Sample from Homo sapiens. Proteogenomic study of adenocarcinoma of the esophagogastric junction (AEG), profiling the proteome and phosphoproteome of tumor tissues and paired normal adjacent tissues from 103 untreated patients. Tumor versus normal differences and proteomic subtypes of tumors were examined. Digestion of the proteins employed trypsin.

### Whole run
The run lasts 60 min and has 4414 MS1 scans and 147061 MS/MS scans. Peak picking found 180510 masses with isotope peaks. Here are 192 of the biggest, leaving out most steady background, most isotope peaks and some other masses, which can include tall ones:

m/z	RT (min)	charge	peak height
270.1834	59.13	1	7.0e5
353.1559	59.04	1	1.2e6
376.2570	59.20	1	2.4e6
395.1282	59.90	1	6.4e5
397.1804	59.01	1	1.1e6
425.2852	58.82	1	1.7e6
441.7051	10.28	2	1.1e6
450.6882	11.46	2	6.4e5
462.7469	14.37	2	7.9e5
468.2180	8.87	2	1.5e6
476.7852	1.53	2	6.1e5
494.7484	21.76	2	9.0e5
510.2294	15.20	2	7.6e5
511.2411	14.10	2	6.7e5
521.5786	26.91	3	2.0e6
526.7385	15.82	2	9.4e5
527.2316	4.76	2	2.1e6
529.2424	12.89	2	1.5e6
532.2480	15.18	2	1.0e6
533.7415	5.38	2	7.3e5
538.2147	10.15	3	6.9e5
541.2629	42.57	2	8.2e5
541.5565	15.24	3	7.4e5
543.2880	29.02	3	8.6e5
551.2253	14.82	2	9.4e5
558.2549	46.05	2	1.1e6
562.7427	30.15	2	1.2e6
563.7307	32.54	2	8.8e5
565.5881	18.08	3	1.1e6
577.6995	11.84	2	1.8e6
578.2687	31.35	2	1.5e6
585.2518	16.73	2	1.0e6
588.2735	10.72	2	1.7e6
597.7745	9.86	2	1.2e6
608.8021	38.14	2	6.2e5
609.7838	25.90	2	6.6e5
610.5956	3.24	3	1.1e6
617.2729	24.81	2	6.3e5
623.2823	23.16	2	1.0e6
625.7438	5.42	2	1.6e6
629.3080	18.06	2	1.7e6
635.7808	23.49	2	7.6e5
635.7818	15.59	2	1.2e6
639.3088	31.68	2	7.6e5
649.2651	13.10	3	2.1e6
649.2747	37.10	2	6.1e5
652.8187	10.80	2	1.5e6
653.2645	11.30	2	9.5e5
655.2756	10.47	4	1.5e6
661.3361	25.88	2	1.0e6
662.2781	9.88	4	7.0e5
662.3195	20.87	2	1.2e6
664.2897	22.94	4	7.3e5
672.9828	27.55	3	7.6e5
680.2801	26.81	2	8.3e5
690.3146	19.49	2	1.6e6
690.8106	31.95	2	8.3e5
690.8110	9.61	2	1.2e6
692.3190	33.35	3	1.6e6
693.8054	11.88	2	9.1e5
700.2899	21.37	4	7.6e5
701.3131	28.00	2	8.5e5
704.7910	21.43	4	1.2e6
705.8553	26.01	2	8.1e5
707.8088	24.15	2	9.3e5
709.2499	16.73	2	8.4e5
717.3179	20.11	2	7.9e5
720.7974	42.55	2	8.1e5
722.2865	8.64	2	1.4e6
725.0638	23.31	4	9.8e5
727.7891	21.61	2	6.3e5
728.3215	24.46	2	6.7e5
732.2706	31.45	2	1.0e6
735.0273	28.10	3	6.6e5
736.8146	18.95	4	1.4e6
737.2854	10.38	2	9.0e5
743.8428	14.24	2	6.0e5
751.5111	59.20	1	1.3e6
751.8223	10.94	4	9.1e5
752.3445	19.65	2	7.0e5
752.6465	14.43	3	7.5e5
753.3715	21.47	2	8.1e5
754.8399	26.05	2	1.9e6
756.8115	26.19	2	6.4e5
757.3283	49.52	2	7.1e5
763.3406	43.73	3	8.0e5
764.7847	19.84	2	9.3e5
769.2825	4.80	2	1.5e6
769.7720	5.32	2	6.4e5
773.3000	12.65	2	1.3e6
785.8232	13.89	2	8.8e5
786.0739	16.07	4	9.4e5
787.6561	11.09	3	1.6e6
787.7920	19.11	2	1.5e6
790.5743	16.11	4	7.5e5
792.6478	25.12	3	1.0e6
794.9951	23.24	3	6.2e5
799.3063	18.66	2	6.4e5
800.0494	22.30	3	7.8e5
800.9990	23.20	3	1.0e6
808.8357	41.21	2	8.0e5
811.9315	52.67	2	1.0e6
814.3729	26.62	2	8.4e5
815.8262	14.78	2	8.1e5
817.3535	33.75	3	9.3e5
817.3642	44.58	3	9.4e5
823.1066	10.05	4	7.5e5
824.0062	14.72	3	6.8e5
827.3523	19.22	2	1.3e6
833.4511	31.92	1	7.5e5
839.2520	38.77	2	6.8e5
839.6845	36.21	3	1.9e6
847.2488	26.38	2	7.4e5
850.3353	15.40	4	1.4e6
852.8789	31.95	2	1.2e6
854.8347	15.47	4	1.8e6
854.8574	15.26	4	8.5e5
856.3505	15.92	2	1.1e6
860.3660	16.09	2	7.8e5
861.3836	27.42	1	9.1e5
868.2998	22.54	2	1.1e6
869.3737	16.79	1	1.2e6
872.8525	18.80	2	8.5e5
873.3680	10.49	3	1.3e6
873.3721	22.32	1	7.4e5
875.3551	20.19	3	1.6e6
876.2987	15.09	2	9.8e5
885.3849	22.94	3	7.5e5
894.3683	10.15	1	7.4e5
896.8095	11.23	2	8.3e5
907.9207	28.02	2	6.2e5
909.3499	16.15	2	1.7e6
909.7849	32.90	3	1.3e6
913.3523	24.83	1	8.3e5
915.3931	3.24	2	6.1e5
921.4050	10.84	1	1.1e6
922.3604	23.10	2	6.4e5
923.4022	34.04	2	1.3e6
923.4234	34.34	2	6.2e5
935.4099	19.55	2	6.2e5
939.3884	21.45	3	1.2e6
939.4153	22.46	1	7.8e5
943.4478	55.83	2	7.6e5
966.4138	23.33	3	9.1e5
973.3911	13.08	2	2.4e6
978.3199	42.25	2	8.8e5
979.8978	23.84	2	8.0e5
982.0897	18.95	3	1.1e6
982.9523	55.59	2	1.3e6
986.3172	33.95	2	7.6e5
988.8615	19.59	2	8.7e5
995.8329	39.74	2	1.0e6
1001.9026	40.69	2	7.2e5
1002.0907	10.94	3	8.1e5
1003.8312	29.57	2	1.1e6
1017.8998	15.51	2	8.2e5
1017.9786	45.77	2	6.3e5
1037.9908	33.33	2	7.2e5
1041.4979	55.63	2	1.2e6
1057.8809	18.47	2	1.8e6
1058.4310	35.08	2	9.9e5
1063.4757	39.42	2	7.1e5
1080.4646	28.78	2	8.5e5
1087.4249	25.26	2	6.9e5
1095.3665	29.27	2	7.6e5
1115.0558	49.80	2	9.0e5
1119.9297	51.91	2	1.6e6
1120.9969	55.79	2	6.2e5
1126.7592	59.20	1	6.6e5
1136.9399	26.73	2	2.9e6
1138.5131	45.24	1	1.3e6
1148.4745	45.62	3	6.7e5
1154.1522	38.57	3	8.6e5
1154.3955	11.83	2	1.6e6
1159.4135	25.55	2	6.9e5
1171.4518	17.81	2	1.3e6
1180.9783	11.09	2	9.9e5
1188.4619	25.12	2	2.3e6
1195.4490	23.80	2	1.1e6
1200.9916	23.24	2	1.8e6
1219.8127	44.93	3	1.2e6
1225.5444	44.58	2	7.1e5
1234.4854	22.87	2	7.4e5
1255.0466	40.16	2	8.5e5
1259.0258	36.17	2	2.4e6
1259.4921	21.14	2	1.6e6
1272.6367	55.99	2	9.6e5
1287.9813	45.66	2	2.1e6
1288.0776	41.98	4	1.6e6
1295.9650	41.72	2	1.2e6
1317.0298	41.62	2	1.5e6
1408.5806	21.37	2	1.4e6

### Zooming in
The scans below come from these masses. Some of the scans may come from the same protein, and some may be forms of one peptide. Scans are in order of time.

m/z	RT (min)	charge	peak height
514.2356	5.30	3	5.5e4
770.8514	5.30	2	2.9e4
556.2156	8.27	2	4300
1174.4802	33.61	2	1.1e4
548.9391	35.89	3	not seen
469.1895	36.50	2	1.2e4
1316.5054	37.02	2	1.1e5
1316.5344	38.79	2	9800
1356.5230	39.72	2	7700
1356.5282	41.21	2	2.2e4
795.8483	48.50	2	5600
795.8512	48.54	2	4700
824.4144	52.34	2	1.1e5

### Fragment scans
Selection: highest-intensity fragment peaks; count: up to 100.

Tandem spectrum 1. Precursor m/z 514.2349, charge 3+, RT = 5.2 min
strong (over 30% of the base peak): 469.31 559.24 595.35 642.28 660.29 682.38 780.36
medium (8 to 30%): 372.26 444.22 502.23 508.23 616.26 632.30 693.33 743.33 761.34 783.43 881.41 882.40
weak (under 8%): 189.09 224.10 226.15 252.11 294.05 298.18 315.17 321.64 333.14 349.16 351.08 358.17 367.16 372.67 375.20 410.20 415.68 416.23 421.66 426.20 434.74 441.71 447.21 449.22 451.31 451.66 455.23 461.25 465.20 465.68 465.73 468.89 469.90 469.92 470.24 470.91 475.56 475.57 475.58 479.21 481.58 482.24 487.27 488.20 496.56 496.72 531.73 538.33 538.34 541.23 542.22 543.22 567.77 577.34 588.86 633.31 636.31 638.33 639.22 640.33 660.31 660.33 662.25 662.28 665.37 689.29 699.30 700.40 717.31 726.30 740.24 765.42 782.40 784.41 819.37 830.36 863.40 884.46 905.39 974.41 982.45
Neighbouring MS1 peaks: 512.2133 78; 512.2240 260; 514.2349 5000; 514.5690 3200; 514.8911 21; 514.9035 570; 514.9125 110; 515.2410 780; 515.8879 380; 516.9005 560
What each peak is:
372.26,y3
469.31,y4
636.31,y5
693.33,y6
780.36,y7
881.41,y8
982.45,y9
315.17,b3
444.22,b4
559.24,b5
660.29,b6
761.34,b7
905.39,b9
595.35,y6-H3PO4
298.18,y6-H3PO4²⁺
682.38,y7-H3PO4
783.43,y8-H3PO4
863.40,y8-H2O
426.20,b4-H2O
541.23,b5-H2O
542.22,b5-NH3
642.28,b6-H2O
321.64,b6-H2O²⁺
743.33,b7-H2O
830.36,b8-H2O
415.68,b8-H2O²⁺
974.41,b10-H3PO4
689.29,b13-NH3²⁺
632.30,a6
481.58,prec-H3PO4³⁺
508.23,prec-H2O³⁺
226.15,PK internal
Likeliest peptide: RASEDTTSGS(+79.97)PPKK, probability 99%
Source protein: Apoptosis inhibitor 5 (API5, Q9BZZ5)

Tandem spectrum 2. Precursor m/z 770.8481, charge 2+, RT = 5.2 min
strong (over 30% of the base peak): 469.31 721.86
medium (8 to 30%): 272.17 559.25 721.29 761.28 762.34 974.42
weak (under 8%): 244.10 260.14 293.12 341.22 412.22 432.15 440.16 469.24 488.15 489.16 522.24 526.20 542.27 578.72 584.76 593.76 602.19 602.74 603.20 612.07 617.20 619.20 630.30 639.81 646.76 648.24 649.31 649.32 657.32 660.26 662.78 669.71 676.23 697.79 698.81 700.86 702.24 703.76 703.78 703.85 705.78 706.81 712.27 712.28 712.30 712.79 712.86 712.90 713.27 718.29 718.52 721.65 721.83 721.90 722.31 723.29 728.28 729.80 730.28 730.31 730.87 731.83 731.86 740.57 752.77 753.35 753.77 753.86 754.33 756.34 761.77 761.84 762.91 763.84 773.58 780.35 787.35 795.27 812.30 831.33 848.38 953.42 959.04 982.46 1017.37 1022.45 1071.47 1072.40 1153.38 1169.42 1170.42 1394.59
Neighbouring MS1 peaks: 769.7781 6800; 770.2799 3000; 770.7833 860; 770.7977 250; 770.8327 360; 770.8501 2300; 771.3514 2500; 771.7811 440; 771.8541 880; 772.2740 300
Same neutral mass as scan 1, at another charge and at about the same time. Recurring here: scan 1's b5, y4, y7 and y9.
What each peak is:
469.31,y4
780.35,y7
982.46,y9
559.25,b5
848.38,b8
1072.40,b10
1394.59,b13
697.79,b13²⁺
974.42,b10-H3PO4
1071.47,b11-H3PO4
584.76,b12-H3PO4²⁺
721.86,prec-H3PO4²⁺
761.84,prec-H2O²⁺
762.34,prec-NH3²⁺
Likeliest peptide: RASEDTTSGS(+79.97)PPKK, probability 95%
Source protein: Apoptosis inhibitor 5 (API5, Q9BZZ5)

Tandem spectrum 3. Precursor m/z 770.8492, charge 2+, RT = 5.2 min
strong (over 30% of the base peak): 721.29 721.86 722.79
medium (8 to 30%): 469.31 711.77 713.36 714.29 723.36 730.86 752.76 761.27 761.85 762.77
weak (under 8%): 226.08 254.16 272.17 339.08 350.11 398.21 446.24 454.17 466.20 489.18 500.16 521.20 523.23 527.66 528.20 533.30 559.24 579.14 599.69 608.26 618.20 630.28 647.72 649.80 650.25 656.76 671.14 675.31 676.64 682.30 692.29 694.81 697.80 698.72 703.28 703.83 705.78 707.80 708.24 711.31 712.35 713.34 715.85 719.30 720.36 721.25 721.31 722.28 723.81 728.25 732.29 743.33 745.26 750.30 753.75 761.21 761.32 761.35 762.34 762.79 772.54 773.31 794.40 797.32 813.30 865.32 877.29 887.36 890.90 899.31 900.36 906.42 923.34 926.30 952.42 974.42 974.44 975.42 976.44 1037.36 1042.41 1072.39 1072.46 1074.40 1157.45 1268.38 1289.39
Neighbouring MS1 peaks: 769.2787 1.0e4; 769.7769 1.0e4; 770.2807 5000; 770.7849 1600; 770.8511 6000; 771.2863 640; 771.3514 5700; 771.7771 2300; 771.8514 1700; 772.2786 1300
What each peak is:
469.31,y4
559.24,b5
1072.39,b10
697.80,b13²⁺
743.33,b7-H2O
974.42,b10-H3PO4
721.86,prec-H3PO4²⁺
761.85,prec-H2O²⁺
762.34,prec-NH3²⁺
975.42,b10-H3PO4 isotope
Likeliest peptide: RASEDTTS(+79.97)GSPPKK, probability 35%; else RASEDTTSGS(+79.97)PPKK, probability 30%; else RASEDT(+79.97)TSGSPPKK, probability 15%
Too few site-determining ions to place the modification firmly.
Source protein: Apoptosis inhibitor 5 (API5, Q9BZZ5)

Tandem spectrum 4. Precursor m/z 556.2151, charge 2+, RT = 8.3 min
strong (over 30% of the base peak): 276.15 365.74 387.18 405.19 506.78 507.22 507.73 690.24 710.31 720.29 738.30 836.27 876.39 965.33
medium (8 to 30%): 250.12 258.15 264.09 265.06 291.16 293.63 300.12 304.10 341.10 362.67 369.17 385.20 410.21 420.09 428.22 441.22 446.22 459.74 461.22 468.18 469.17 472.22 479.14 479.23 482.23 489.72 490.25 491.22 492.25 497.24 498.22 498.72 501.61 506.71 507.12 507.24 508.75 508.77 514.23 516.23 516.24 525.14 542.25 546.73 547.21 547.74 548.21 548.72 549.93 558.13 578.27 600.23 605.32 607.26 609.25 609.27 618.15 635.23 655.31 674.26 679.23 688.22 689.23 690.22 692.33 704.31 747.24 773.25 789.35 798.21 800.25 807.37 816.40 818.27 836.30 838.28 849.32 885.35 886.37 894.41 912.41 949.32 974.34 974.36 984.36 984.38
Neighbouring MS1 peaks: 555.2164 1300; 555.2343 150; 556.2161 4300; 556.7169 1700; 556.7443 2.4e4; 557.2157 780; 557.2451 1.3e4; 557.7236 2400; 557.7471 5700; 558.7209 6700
What each peak is:
276.15,y2
405.19,y3
605.32,y5
692.33,y6
807.37,y7
974.36,y8
420.09,b3
507.12,b4
836.27,b7
965.33,b8
258.15,y2-H2O
387.18,y3-H2O
789.35,y7-H2O
876.39,y8-H3PO4
609.27,b6-H3PO4
689.23,b6-H2O
738.30,b7-H3PO4
818.27,b7-H2O
507.22,prec-H3PO4²⁺
547.21,prec-H2O²⁺
Likeliest peptide: HS(+79.97)DSSLEEK, probability 98%
Source protein: Rho guanine nucleotide exchange factor 16 (ARHGEF16, Q5VV41)

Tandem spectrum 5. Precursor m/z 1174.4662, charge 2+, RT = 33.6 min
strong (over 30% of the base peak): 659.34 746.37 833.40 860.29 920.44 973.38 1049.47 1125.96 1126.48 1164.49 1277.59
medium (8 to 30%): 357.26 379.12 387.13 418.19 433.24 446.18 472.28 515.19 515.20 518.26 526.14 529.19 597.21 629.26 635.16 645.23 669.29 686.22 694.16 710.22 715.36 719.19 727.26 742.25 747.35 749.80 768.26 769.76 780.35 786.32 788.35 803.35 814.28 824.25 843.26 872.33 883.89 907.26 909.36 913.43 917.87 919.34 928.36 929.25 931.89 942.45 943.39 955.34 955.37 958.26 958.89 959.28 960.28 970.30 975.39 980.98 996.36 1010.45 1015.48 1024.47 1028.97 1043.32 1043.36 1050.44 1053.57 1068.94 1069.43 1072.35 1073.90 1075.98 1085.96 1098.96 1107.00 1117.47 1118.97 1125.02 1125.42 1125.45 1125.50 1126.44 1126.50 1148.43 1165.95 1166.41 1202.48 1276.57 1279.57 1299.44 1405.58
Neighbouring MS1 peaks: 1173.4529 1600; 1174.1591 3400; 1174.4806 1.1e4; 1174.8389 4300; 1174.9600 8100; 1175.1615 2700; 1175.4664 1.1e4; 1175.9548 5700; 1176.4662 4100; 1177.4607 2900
What each peak is:
433.24,y4
659.34,y6
746.37,y7
833.40,y8
920.44,y9
1049.47,y10
1164.49,y11
1277.59,y12
446.18,b4
958.26,b8
1299.44,b11
515.20,b5-H3PO4
860.29,b8-H3PO4
973.38,b9-H3PO4
1166.41,b10-H2O
418.19,a4
1125.50,prec-H3PO4²⁺
1165.95,prec-NH3²⁺
Likeliest peptide: TSQES(+79.97)DDDILDESSSPEGTQK, probability 90%; else T(+79.97)SQESDDDILDESSSPEGTQK, probability 5%; else TS(+79.97)QESDDDILDESSSPEGTQK, probability 5%
Too few site-determining ions to place the modification firmly.
Source protein: Rho guanine nucleotide exchange factor 16 (ARHGEF16, Q5VV41)

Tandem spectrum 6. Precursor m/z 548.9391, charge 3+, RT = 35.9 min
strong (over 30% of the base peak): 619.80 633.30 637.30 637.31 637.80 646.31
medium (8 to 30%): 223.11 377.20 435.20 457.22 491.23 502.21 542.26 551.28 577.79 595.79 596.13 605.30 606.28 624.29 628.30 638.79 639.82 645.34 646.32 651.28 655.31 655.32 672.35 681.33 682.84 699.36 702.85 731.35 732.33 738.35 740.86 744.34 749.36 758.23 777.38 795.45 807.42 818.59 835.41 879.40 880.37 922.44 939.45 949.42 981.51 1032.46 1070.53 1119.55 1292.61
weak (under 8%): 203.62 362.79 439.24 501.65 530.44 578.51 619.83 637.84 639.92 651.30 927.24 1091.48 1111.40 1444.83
What each peak is: no ion series assigned
Likeliest peptide: unidentified

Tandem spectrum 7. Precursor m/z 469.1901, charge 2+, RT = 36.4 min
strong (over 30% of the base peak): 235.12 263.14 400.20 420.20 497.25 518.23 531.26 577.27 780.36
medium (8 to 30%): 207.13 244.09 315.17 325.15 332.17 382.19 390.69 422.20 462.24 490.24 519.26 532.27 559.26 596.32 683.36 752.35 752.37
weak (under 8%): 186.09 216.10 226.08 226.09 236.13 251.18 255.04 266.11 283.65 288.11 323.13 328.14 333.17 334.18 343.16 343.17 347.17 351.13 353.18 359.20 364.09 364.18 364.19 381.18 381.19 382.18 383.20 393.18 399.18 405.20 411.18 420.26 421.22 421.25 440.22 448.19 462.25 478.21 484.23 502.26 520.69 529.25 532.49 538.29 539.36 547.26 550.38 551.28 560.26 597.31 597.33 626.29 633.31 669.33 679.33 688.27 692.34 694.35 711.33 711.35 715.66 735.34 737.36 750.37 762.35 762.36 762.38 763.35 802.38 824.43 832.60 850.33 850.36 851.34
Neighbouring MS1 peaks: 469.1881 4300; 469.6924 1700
What each peak is:
263.14,y2
400.20,y3
497.25,y4
596.32,y5
683.36,y6
850.33,y7
255.04,b2
382.19,y3-H2O
333.17,y6-H2O²⁺
752.37,y7-H3PO4
244.09,b3-H3PO4
343.16,b4-H3PO4
577.27,b6-H3PO4
420.20,prec-H3PO4²⁺
Likeliest peptide: SS(+79.97)SVPHPF, probability 75%; else S(+79.97)SSVPHPF, probability 25%
Too few site-determining ions to place the modification firmly.
Source protein: Rho guanine nucleotide exchange factor 16 (ARHGEF16, Q5VV41)

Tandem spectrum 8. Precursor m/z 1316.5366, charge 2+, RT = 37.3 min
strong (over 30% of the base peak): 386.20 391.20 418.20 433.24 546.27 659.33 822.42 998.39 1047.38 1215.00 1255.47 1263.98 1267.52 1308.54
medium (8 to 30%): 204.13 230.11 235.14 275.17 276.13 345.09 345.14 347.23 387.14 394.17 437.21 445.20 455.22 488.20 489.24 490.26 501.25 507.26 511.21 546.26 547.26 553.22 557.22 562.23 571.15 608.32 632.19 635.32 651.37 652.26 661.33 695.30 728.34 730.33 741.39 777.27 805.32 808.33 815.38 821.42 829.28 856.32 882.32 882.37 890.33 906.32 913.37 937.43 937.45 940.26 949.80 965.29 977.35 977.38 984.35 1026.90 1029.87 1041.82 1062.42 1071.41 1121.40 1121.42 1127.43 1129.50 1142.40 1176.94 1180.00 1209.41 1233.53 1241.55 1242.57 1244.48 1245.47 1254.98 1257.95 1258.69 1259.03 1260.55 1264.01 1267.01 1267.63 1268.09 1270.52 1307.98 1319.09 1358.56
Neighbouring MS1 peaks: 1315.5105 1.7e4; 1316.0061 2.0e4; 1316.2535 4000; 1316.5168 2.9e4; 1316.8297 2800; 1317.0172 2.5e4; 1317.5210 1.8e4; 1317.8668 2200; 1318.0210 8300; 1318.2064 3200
Relative to scan 5, this peptide measures about 284.14 Da heavier. Recurring here: scan 5's y4 and y6. Shifted by that mass: scan 5's b4 to 730.33 (b7 here).
What each peak is:
275.17,y2
433.24,y4
659.33,y6
913.37,y8
1244.48,y11
386.20,b4
730.33,b7
728.34,y7-H3PO4
808.33,y7-H2O
815.38,y8-H3PO4
1071.41,y19-H2O²⁺
455.22,b5-H2O
1245.47,y11 isotope
Likeliest peptide: GLNTSQESDDDILDESSS(+79.97)PEGTQK, probability 65%; else GLNTSQESDDDILDESS(+79.97)SPEGTQK, probability 20%
Too few site-determining ions to place the modification firmly.
Source protein: Rho guanine nucleotide exchange factor 16 (ARHGEF16, Q5VV41)

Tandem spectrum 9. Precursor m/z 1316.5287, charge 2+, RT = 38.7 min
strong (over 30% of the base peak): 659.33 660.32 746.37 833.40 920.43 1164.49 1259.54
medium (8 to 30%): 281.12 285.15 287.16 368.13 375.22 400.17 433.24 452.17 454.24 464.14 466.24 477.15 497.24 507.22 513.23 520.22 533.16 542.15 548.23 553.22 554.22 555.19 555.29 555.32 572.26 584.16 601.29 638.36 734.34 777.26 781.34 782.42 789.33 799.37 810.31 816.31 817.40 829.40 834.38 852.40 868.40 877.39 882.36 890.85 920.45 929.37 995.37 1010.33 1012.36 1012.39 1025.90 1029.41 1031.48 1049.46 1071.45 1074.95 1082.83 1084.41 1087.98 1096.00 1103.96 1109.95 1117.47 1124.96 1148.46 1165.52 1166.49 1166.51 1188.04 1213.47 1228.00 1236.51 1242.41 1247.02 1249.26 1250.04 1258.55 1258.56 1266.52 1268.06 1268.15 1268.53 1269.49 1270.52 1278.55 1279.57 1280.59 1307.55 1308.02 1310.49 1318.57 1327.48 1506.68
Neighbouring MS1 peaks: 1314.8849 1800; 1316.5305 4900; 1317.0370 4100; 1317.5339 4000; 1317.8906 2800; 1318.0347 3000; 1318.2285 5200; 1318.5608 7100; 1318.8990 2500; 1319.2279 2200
Against scan 5, this peptide measures about 284.12 Da heavier. Recurring here: that scan's y4, y6, y7, y8, y9, y10 and y11. Moved by the same mass: that scan's b8 to 1242.41 (b11 here).
What each peak is:
433.24,y4
659.33,y6
746.37,y7
833.40,y8
920.43,y9
1049.46,y10
1164.49,y11
285.15,b3
601.29,b6
1012.36,b9
1242.41,b11
1074.95,y20-H3PO4²⁺
1029.41,b10-H3PO4
1308.02,prec-NH3²⁺
513.23,PEGTQ internal
Likeliest peptide: GLNTSQES(+79.97)DDDILDESSSPEGTQK, probability 85%; else GLNTS(+79.97)QESDDDILDESSSPEGTQK, probability 10%
Too few site-determining ions to place the modification firmly.
Source protein: Rho guanine nucleotide exchange factor 16 (ARHGEF16, Q5VV41)

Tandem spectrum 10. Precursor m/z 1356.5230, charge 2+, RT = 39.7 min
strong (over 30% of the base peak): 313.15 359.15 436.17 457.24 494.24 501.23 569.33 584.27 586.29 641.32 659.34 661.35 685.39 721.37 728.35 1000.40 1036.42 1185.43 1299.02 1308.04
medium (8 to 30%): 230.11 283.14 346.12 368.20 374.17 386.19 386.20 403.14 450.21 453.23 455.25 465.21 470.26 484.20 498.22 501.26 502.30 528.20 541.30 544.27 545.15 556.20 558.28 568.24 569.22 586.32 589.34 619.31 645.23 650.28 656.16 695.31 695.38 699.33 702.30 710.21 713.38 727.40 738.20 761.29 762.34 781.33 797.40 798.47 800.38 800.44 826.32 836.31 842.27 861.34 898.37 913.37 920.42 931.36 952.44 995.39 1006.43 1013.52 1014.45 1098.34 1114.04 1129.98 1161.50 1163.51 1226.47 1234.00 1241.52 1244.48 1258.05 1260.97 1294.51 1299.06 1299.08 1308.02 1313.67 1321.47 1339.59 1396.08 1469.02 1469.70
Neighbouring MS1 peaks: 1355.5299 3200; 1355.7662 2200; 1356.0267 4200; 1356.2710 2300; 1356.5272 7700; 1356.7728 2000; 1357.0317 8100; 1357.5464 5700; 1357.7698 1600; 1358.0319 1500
Relative to scan 9, the neutral mass is about 79.99 Da heavier. Recurring here: that scan's y6. Moved by the same mass: scan 9's y9 to 1000.40, y11 to 1244.48.
What each peak is:
659.34,y6
826.32,y7
913.37,y8
1000.40,y9
1244.48,y11
386.20,b4
544.27,y5-H2O
641.32,y6-H2O
728.35,y7-H3PO4
1226.47,y11-H2O
368.20,b4-H2O
584.27,b6-NH3
Likeliest peptide: GLNTSQES(+79.97)DDDILDESSS(+79.97)PEGTQK, probability 65%; else GLNTS(+79.97)QESDDDILDESSS(+79.97)PEGTQK, probability 15%; else GLNTSQESDDDILDES(+79.97)SS(+79.97)PEGTQK, probability 5%
Too few site-determining ions to place the modification firmly.
Source protein: Rho guanine nucleotide exchange factor 16 (ARHGEF16, Q5VV41)

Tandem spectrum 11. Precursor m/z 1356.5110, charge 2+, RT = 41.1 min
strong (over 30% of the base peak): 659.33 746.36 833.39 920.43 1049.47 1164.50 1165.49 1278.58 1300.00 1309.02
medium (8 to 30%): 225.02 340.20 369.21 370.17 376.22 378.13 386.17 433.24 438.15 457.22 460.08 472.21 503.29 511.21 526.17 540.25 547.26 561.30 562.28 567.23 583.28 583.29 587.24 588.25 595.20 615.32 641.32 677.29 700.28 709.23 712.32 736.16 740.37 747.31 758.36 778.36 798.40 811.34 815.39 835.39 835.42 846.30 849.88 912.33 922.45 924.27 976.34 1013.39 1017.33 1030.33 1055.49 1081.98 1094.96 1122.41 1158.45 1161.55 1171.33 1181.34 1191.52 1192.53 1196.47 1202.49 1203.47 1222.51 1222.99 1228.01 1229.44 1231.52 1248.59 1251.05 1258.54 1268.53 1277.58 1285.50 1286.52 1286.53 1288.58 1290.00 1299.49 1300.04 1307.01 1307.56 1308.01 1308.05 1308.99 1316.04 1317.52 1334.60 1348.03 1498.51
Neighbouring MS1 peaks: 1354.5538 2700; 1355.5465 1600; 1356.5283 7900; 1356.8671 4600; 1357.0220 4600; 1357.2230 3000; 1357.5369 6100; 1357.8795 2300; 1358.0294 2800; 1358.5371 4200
Compared with scan 9, the neutral mass is about 79.96 Da heavier. Shared peaks include scan 9's y4, y6, y7, y8, y9, y10 and y11.
What each peak is:
376.22,y3
433.24,y4
562.28,y5
659.33,y6
746.36,y7
833.39,y8
920.43,y9
1049.47,y10
1164.50,y11
1277.58,y12
641.32,y6-H2O
815.39,y8-H2O
583.28,b6-H3PO4
712.32,b7-H3PO4
457.22,DDIL internal
1278.58,y12 isotope
Likeliest peptide: GLNTS(+79.97)QES(+79.97)DDDILDESSSPEGTQK, probability 70%; else GLNT(+79.97)SQES(+79.97)DDDILDESSSPEGTQK, probability 30%
Too few site-determining ions to place the modification firmly.
Source protein: Rho guanine nucleotide exchange factor 16 (ARHGEF16, Q5VV41)

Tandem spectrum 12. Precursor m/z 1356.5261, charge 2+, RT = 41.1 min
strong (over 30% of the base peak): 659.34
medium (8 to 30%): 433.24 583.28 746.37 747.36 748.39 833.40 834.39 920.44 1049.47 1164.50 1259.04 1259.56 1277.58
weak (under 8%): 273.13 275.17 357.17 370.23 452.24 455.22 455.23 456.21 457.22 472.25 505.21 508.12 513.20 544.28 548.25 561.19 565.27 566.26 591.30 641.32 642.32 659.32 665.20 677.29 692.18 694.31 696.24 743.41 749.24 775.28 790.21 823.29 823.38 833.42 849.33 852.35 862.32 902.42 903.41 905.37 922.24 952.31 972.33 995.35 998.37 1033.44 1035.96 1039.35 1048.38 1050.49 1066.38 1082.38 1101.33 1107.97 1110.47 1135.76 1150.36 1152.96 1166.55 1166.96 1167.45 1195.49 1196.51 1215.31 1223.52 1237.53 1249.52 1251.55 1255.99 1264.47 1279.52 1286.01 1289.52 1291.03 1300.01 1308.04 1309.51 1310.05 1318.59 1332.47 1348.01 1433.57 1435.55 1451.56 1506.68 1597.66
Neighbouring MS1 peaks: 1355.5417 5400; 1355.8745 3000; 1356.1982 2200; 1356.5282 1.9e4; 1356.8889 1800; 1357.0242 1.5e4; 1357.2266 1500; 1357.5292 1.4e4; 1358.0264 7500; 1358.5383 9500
Compared with scan 9, this peptide measures about 79.99 Da heavier. Recurring here: scan 9's y4, y6, y7, y8, y9, y10 and y11.
What each peak is:
275.17,y2
433.24,y4
659.34,y6
746.37,y7
833.40,y8
920.44,y9
1049.47,y10
1164.50,y11
1277.58,y12
641.32,y6-H2O
902.42,y9-H2O
1259.56,y12-H2O
455.22,b5-H3PO4
583.28,b6-H3PO4
1348.01,prec-NH3²⁺
Likeliest peptide: GLNTS(+79.97)QES(+79.97)DDDILDESSSPEGTQK, probability 60%; else GLNT(+79.97)SQES(+79.97)DDDILDESSSPEGTQK, probability 25%
Too few site-determining ions to place the modification firmly.
Source protein: Rho guanine nucleotide exchange factor 16 (ARHGEF16, Q5VV41)

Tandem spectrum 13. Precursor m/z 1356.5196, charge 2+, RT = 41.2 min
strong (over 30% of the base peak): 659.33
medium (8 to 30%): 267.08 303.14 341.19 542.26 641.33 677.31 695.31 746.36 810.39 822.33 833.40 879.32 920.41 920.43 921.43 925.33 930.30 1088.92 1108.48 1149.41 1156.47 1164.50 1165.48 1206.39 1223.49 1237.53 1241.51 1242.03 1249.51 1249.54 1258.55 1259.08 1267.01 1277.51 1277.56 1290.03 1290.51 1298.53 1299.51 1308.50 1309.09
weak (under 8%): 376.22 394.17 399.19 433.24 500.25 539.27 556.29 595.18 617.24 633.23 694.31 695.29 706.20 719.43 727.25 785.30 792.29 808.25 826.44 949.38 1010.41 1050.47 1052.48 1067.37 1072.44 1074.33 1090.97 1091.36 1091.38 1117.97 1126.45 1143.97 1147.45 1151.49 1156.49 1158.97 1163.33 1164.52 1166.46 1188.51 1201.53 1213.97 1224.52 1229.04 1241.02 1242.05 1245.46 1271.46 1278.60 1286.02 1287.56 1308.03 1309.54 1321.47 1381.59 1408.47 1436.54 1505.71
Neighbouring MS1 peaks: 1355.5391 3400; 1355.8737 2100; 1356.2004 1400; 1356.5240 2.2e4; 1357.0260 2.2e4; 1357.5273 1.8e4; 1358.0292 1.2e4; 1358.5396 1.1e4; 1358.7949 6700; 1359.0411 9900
What each peak is:
376.22,y3
433.24,y4
659.33,y6
746.36,y7
833.40,y8
920.43,y9
1164.50,y11
1505.71,y14
1271.46,y22²⁺
641.33,y6-H2O
1165.48,y21-H3PO4²⁺
792.29,b7-H3PO4
879.32,b8-H3PO4
1074.33,b9-H2O
Likeliest peptide: GLNT(+79.97)S(+79.97)QESDDDILDESSSPEGTQK, probability 40%; else GLNTS(+79.97)QES(+79.97)DDDILDESSSPEGTQK, probability 35%; else GLNT(+79.97)SQES(+79.97)DDDILDESSSPEGTQK, probability 20%
Too few site-determining ions to place the modification firmly.
Source protein: Rho guanine nucleotide exchange factor 16 (ARHGEF16, Q5VV41)

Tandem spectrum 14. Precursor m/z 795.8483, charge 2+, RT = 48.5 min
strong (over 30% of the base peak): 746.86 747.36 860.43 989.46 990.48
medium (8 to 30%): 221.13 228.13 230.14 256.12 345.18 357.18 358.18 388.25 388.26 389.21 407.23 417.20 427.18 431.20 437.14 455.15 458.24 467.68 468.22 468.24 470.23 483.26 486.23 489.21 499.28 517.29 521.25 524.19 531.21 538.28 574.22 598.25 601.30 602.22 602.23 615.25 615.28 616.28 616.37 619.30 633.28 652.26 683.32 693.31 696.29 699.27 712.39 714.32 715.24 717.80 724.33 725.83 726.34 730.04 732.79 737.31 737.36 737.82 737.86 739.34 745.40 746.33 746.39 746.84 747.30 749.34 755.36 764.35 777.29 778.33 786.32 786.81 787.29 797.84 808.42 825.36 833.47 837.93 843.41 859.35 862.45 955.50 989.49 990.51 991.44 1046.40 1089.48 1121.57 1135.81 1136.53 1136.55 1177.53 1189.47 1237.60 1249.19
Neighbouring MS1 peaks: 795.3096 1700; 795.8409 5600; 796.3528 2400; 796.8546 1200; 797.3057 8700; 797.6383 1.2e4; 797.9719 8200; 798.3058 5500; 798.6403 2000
What each peak is:
388.25,y3
517.29,y4
616.37,y5
745.40,y6
860.43,y7
989.49,y8
1136.55,y9
1237.60,y10
619.30,y10²⁺
455.15,b4
602.22,b5
499.28,y4-H2O
843.41,y7-NH3
486.23,y8-H2O²⁺
256.12,b3-H3PO4
357.18,b4-H3PO4
437.14,b4-H2O
633.28,b6-H3PO4
746.86,prec-H3PO4²⁺
747.36,prec-H3PO4²⁺ isotope
Likeliest peptide: SS(+79.97)VTFEDEVEQIK, probability 55%; else S(+79.97)SVTFEDEVEQIK, probability 45%
Too few site-determining ions to place the modification firmly.
Source protein: G-protein coupled receptor 161 (GPR161, Q8N6U8)

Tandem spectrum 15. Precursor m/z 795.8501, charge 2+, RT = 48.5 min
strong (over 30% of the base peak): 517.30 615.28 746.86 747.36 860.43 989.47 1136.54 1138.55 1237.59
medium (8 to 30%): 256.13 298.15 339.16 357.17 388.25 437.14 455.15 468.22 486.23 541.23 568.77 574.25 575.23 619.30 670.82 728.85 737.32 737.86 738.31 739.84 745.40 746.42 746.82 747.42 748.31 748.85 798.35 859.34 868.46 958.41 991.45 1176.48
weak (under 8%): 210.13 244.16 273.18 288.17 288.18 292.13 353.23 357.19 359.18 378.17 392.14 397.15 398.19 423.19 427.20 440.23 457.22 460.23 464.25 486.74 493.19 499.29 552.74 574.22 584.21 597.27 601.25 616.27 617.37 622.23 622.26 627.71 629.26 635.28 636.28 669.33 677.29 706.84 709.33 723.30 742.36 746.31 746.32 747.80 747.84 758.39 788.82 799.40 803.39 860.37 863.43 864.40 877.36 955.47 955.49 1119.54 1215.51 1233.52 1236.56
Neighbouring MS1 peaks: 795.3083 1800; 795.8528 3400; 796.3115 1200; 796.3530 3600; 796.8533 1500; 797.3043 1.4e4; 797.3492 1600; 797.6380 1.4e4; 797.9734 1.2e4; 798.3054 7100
What each peak is:
388.25,y3
517.30,y4
745.40,y6
860.43,y7
989.47,y8
1136.54,y9
568.77,y9²⁺
1237.59,y10
619.30,y10²⁺
455.15,b4
499.29,y4-H2O
486.23,y8-H2O²⁺
256.13,b3-H3PO4
357.17,b4-H3PO4
437.14,b4-H2O
584.21,b5-H2O
748.31,b7-H3PO4
877.36,b8-H3PO4
1233.52,b11-H3PO4
746.86,prec-H3PO4²⁺
378.17,TFE internal
747.36,prec-H3PO4²⁺ isotope
Likeliest peptide: S(+79.97)SVTFEDEVEQIK, probability 65%; else SS(+79.97)VTFEDEVEQIK, probability 35%
Too few site-determining ions to place the modification firmly.
Source protein: G-protein coupled receptor 161 (GPR161, Q8N6U8)

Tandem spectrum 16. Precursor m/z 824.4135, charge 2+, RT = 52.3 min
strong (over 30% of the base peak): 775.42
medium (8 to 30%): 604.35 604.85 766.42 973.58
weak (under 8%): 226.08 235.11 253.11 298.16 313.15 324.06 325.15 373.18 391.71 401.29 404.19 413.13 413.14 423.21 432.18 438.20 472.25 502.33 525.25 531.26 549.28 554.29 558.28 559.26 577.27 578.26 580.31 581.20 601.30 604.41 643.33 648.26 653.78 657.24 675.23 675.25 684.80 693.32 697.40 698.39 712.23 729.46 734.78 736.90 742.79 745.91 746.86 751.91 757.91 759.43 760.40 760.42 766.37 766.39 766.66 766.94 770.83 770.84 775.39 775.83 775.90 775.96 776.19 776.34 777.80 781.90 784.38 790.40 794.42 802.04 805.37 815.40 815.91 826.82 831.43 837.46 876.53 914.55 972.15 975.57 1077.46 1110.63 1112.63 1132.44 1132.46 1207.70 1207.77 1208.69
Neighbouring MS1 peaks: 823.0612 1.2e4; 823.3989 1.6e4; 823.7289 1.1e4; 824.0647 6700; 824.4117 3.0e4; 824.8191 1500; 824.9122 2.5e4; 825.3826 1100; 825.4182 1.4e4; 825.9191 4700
What each peak is:
401.29,y3
502.33,y4
729.46,y6
876.53,y7
973.58,y8
1110.63,y9
1207.70,y10
604.35,y10²⁺
697.40,y12²⁺
675.25,b6
324.06,b3-H2O
577.27,b6-H3PO4
657.24,b6-H2O
775.42,prec-H3PO4²⁺
815.40,prec-H2O²⁺
815.91,prec-NH3²⁺
373.18,PFQ internal
472.25,PFQV internal
604.85,y10²⁺ isotope
Likeliest peptide: S(+79.97)SSVPHPFQVTLLR, probability 80%; else SS(+79.97)SVPHPFQVTLLR, probability 20%
Too few site-determining ions to place the modification firmly.
Source protein: Rho guanine nucleotide exchange factor 16 (ARHGEF16, Q5VV41)

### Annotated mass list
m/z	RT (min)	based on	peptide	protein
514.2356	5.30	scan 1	RASEDTTSGS(+79.97)PPKK	API5
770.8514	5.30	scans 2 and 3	RASEDTTSGS(+79.97)PPKK	API5
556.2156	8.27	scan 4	HS(+79.97)DSSLEEK	ARHGEF16
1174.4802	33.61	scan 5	TSQES(+79.97)DDDILDESSSPEGTQK (site uncertain)	ARHGEF16
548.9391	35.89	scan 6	unlabelled	-
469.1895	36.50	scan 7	SS(+79.97)SVPHPF (site uncertain)	ARHGEF16
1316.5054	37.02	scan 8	GLNTSQESDDDILDESSS(+79.97)PEGTQK (site uncertain)	ARHGEF16
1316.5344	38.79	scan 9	GLNTSQES(+79.97)DDDILDESSSPEGTQK (site uncertain)	ARHGEF16
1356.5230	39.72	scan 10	GLNTSQES(+79.97)DDDILDESSS(+79.97)PEGTQK (site uncertain)	ARHGEF16
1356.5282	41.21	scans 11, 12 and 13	GLNTS(+79.97)QES(+79.97)DDDILDESSSPEGTQK (site uncertain)	ARHGEF16
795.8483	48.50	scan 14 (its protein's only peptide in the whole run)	SS(+79.97)VTFEDEVEQIK (site uncertain)	GPR161 (rests on one peptide)
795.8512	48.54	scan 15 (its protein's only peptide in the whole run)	S(+79.97)SVTFEDEVEQIK (site uncertain)	GPR161 (rests on one peptide)
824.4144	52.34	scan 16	S(+79.97)SSVPHPFQVTLLR (site uncertain)	ARHGEF16

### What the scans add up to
- Scans 4, 5, 7, 8, 9, 10, 11, 12, 13 and 16: 5 peptides of Rho guanine nucleotide exchange factor 16 (ARHGEF16, Q5VV41). These scans cover residues 5-13, 223-246 and 576-589 of its 709 residues.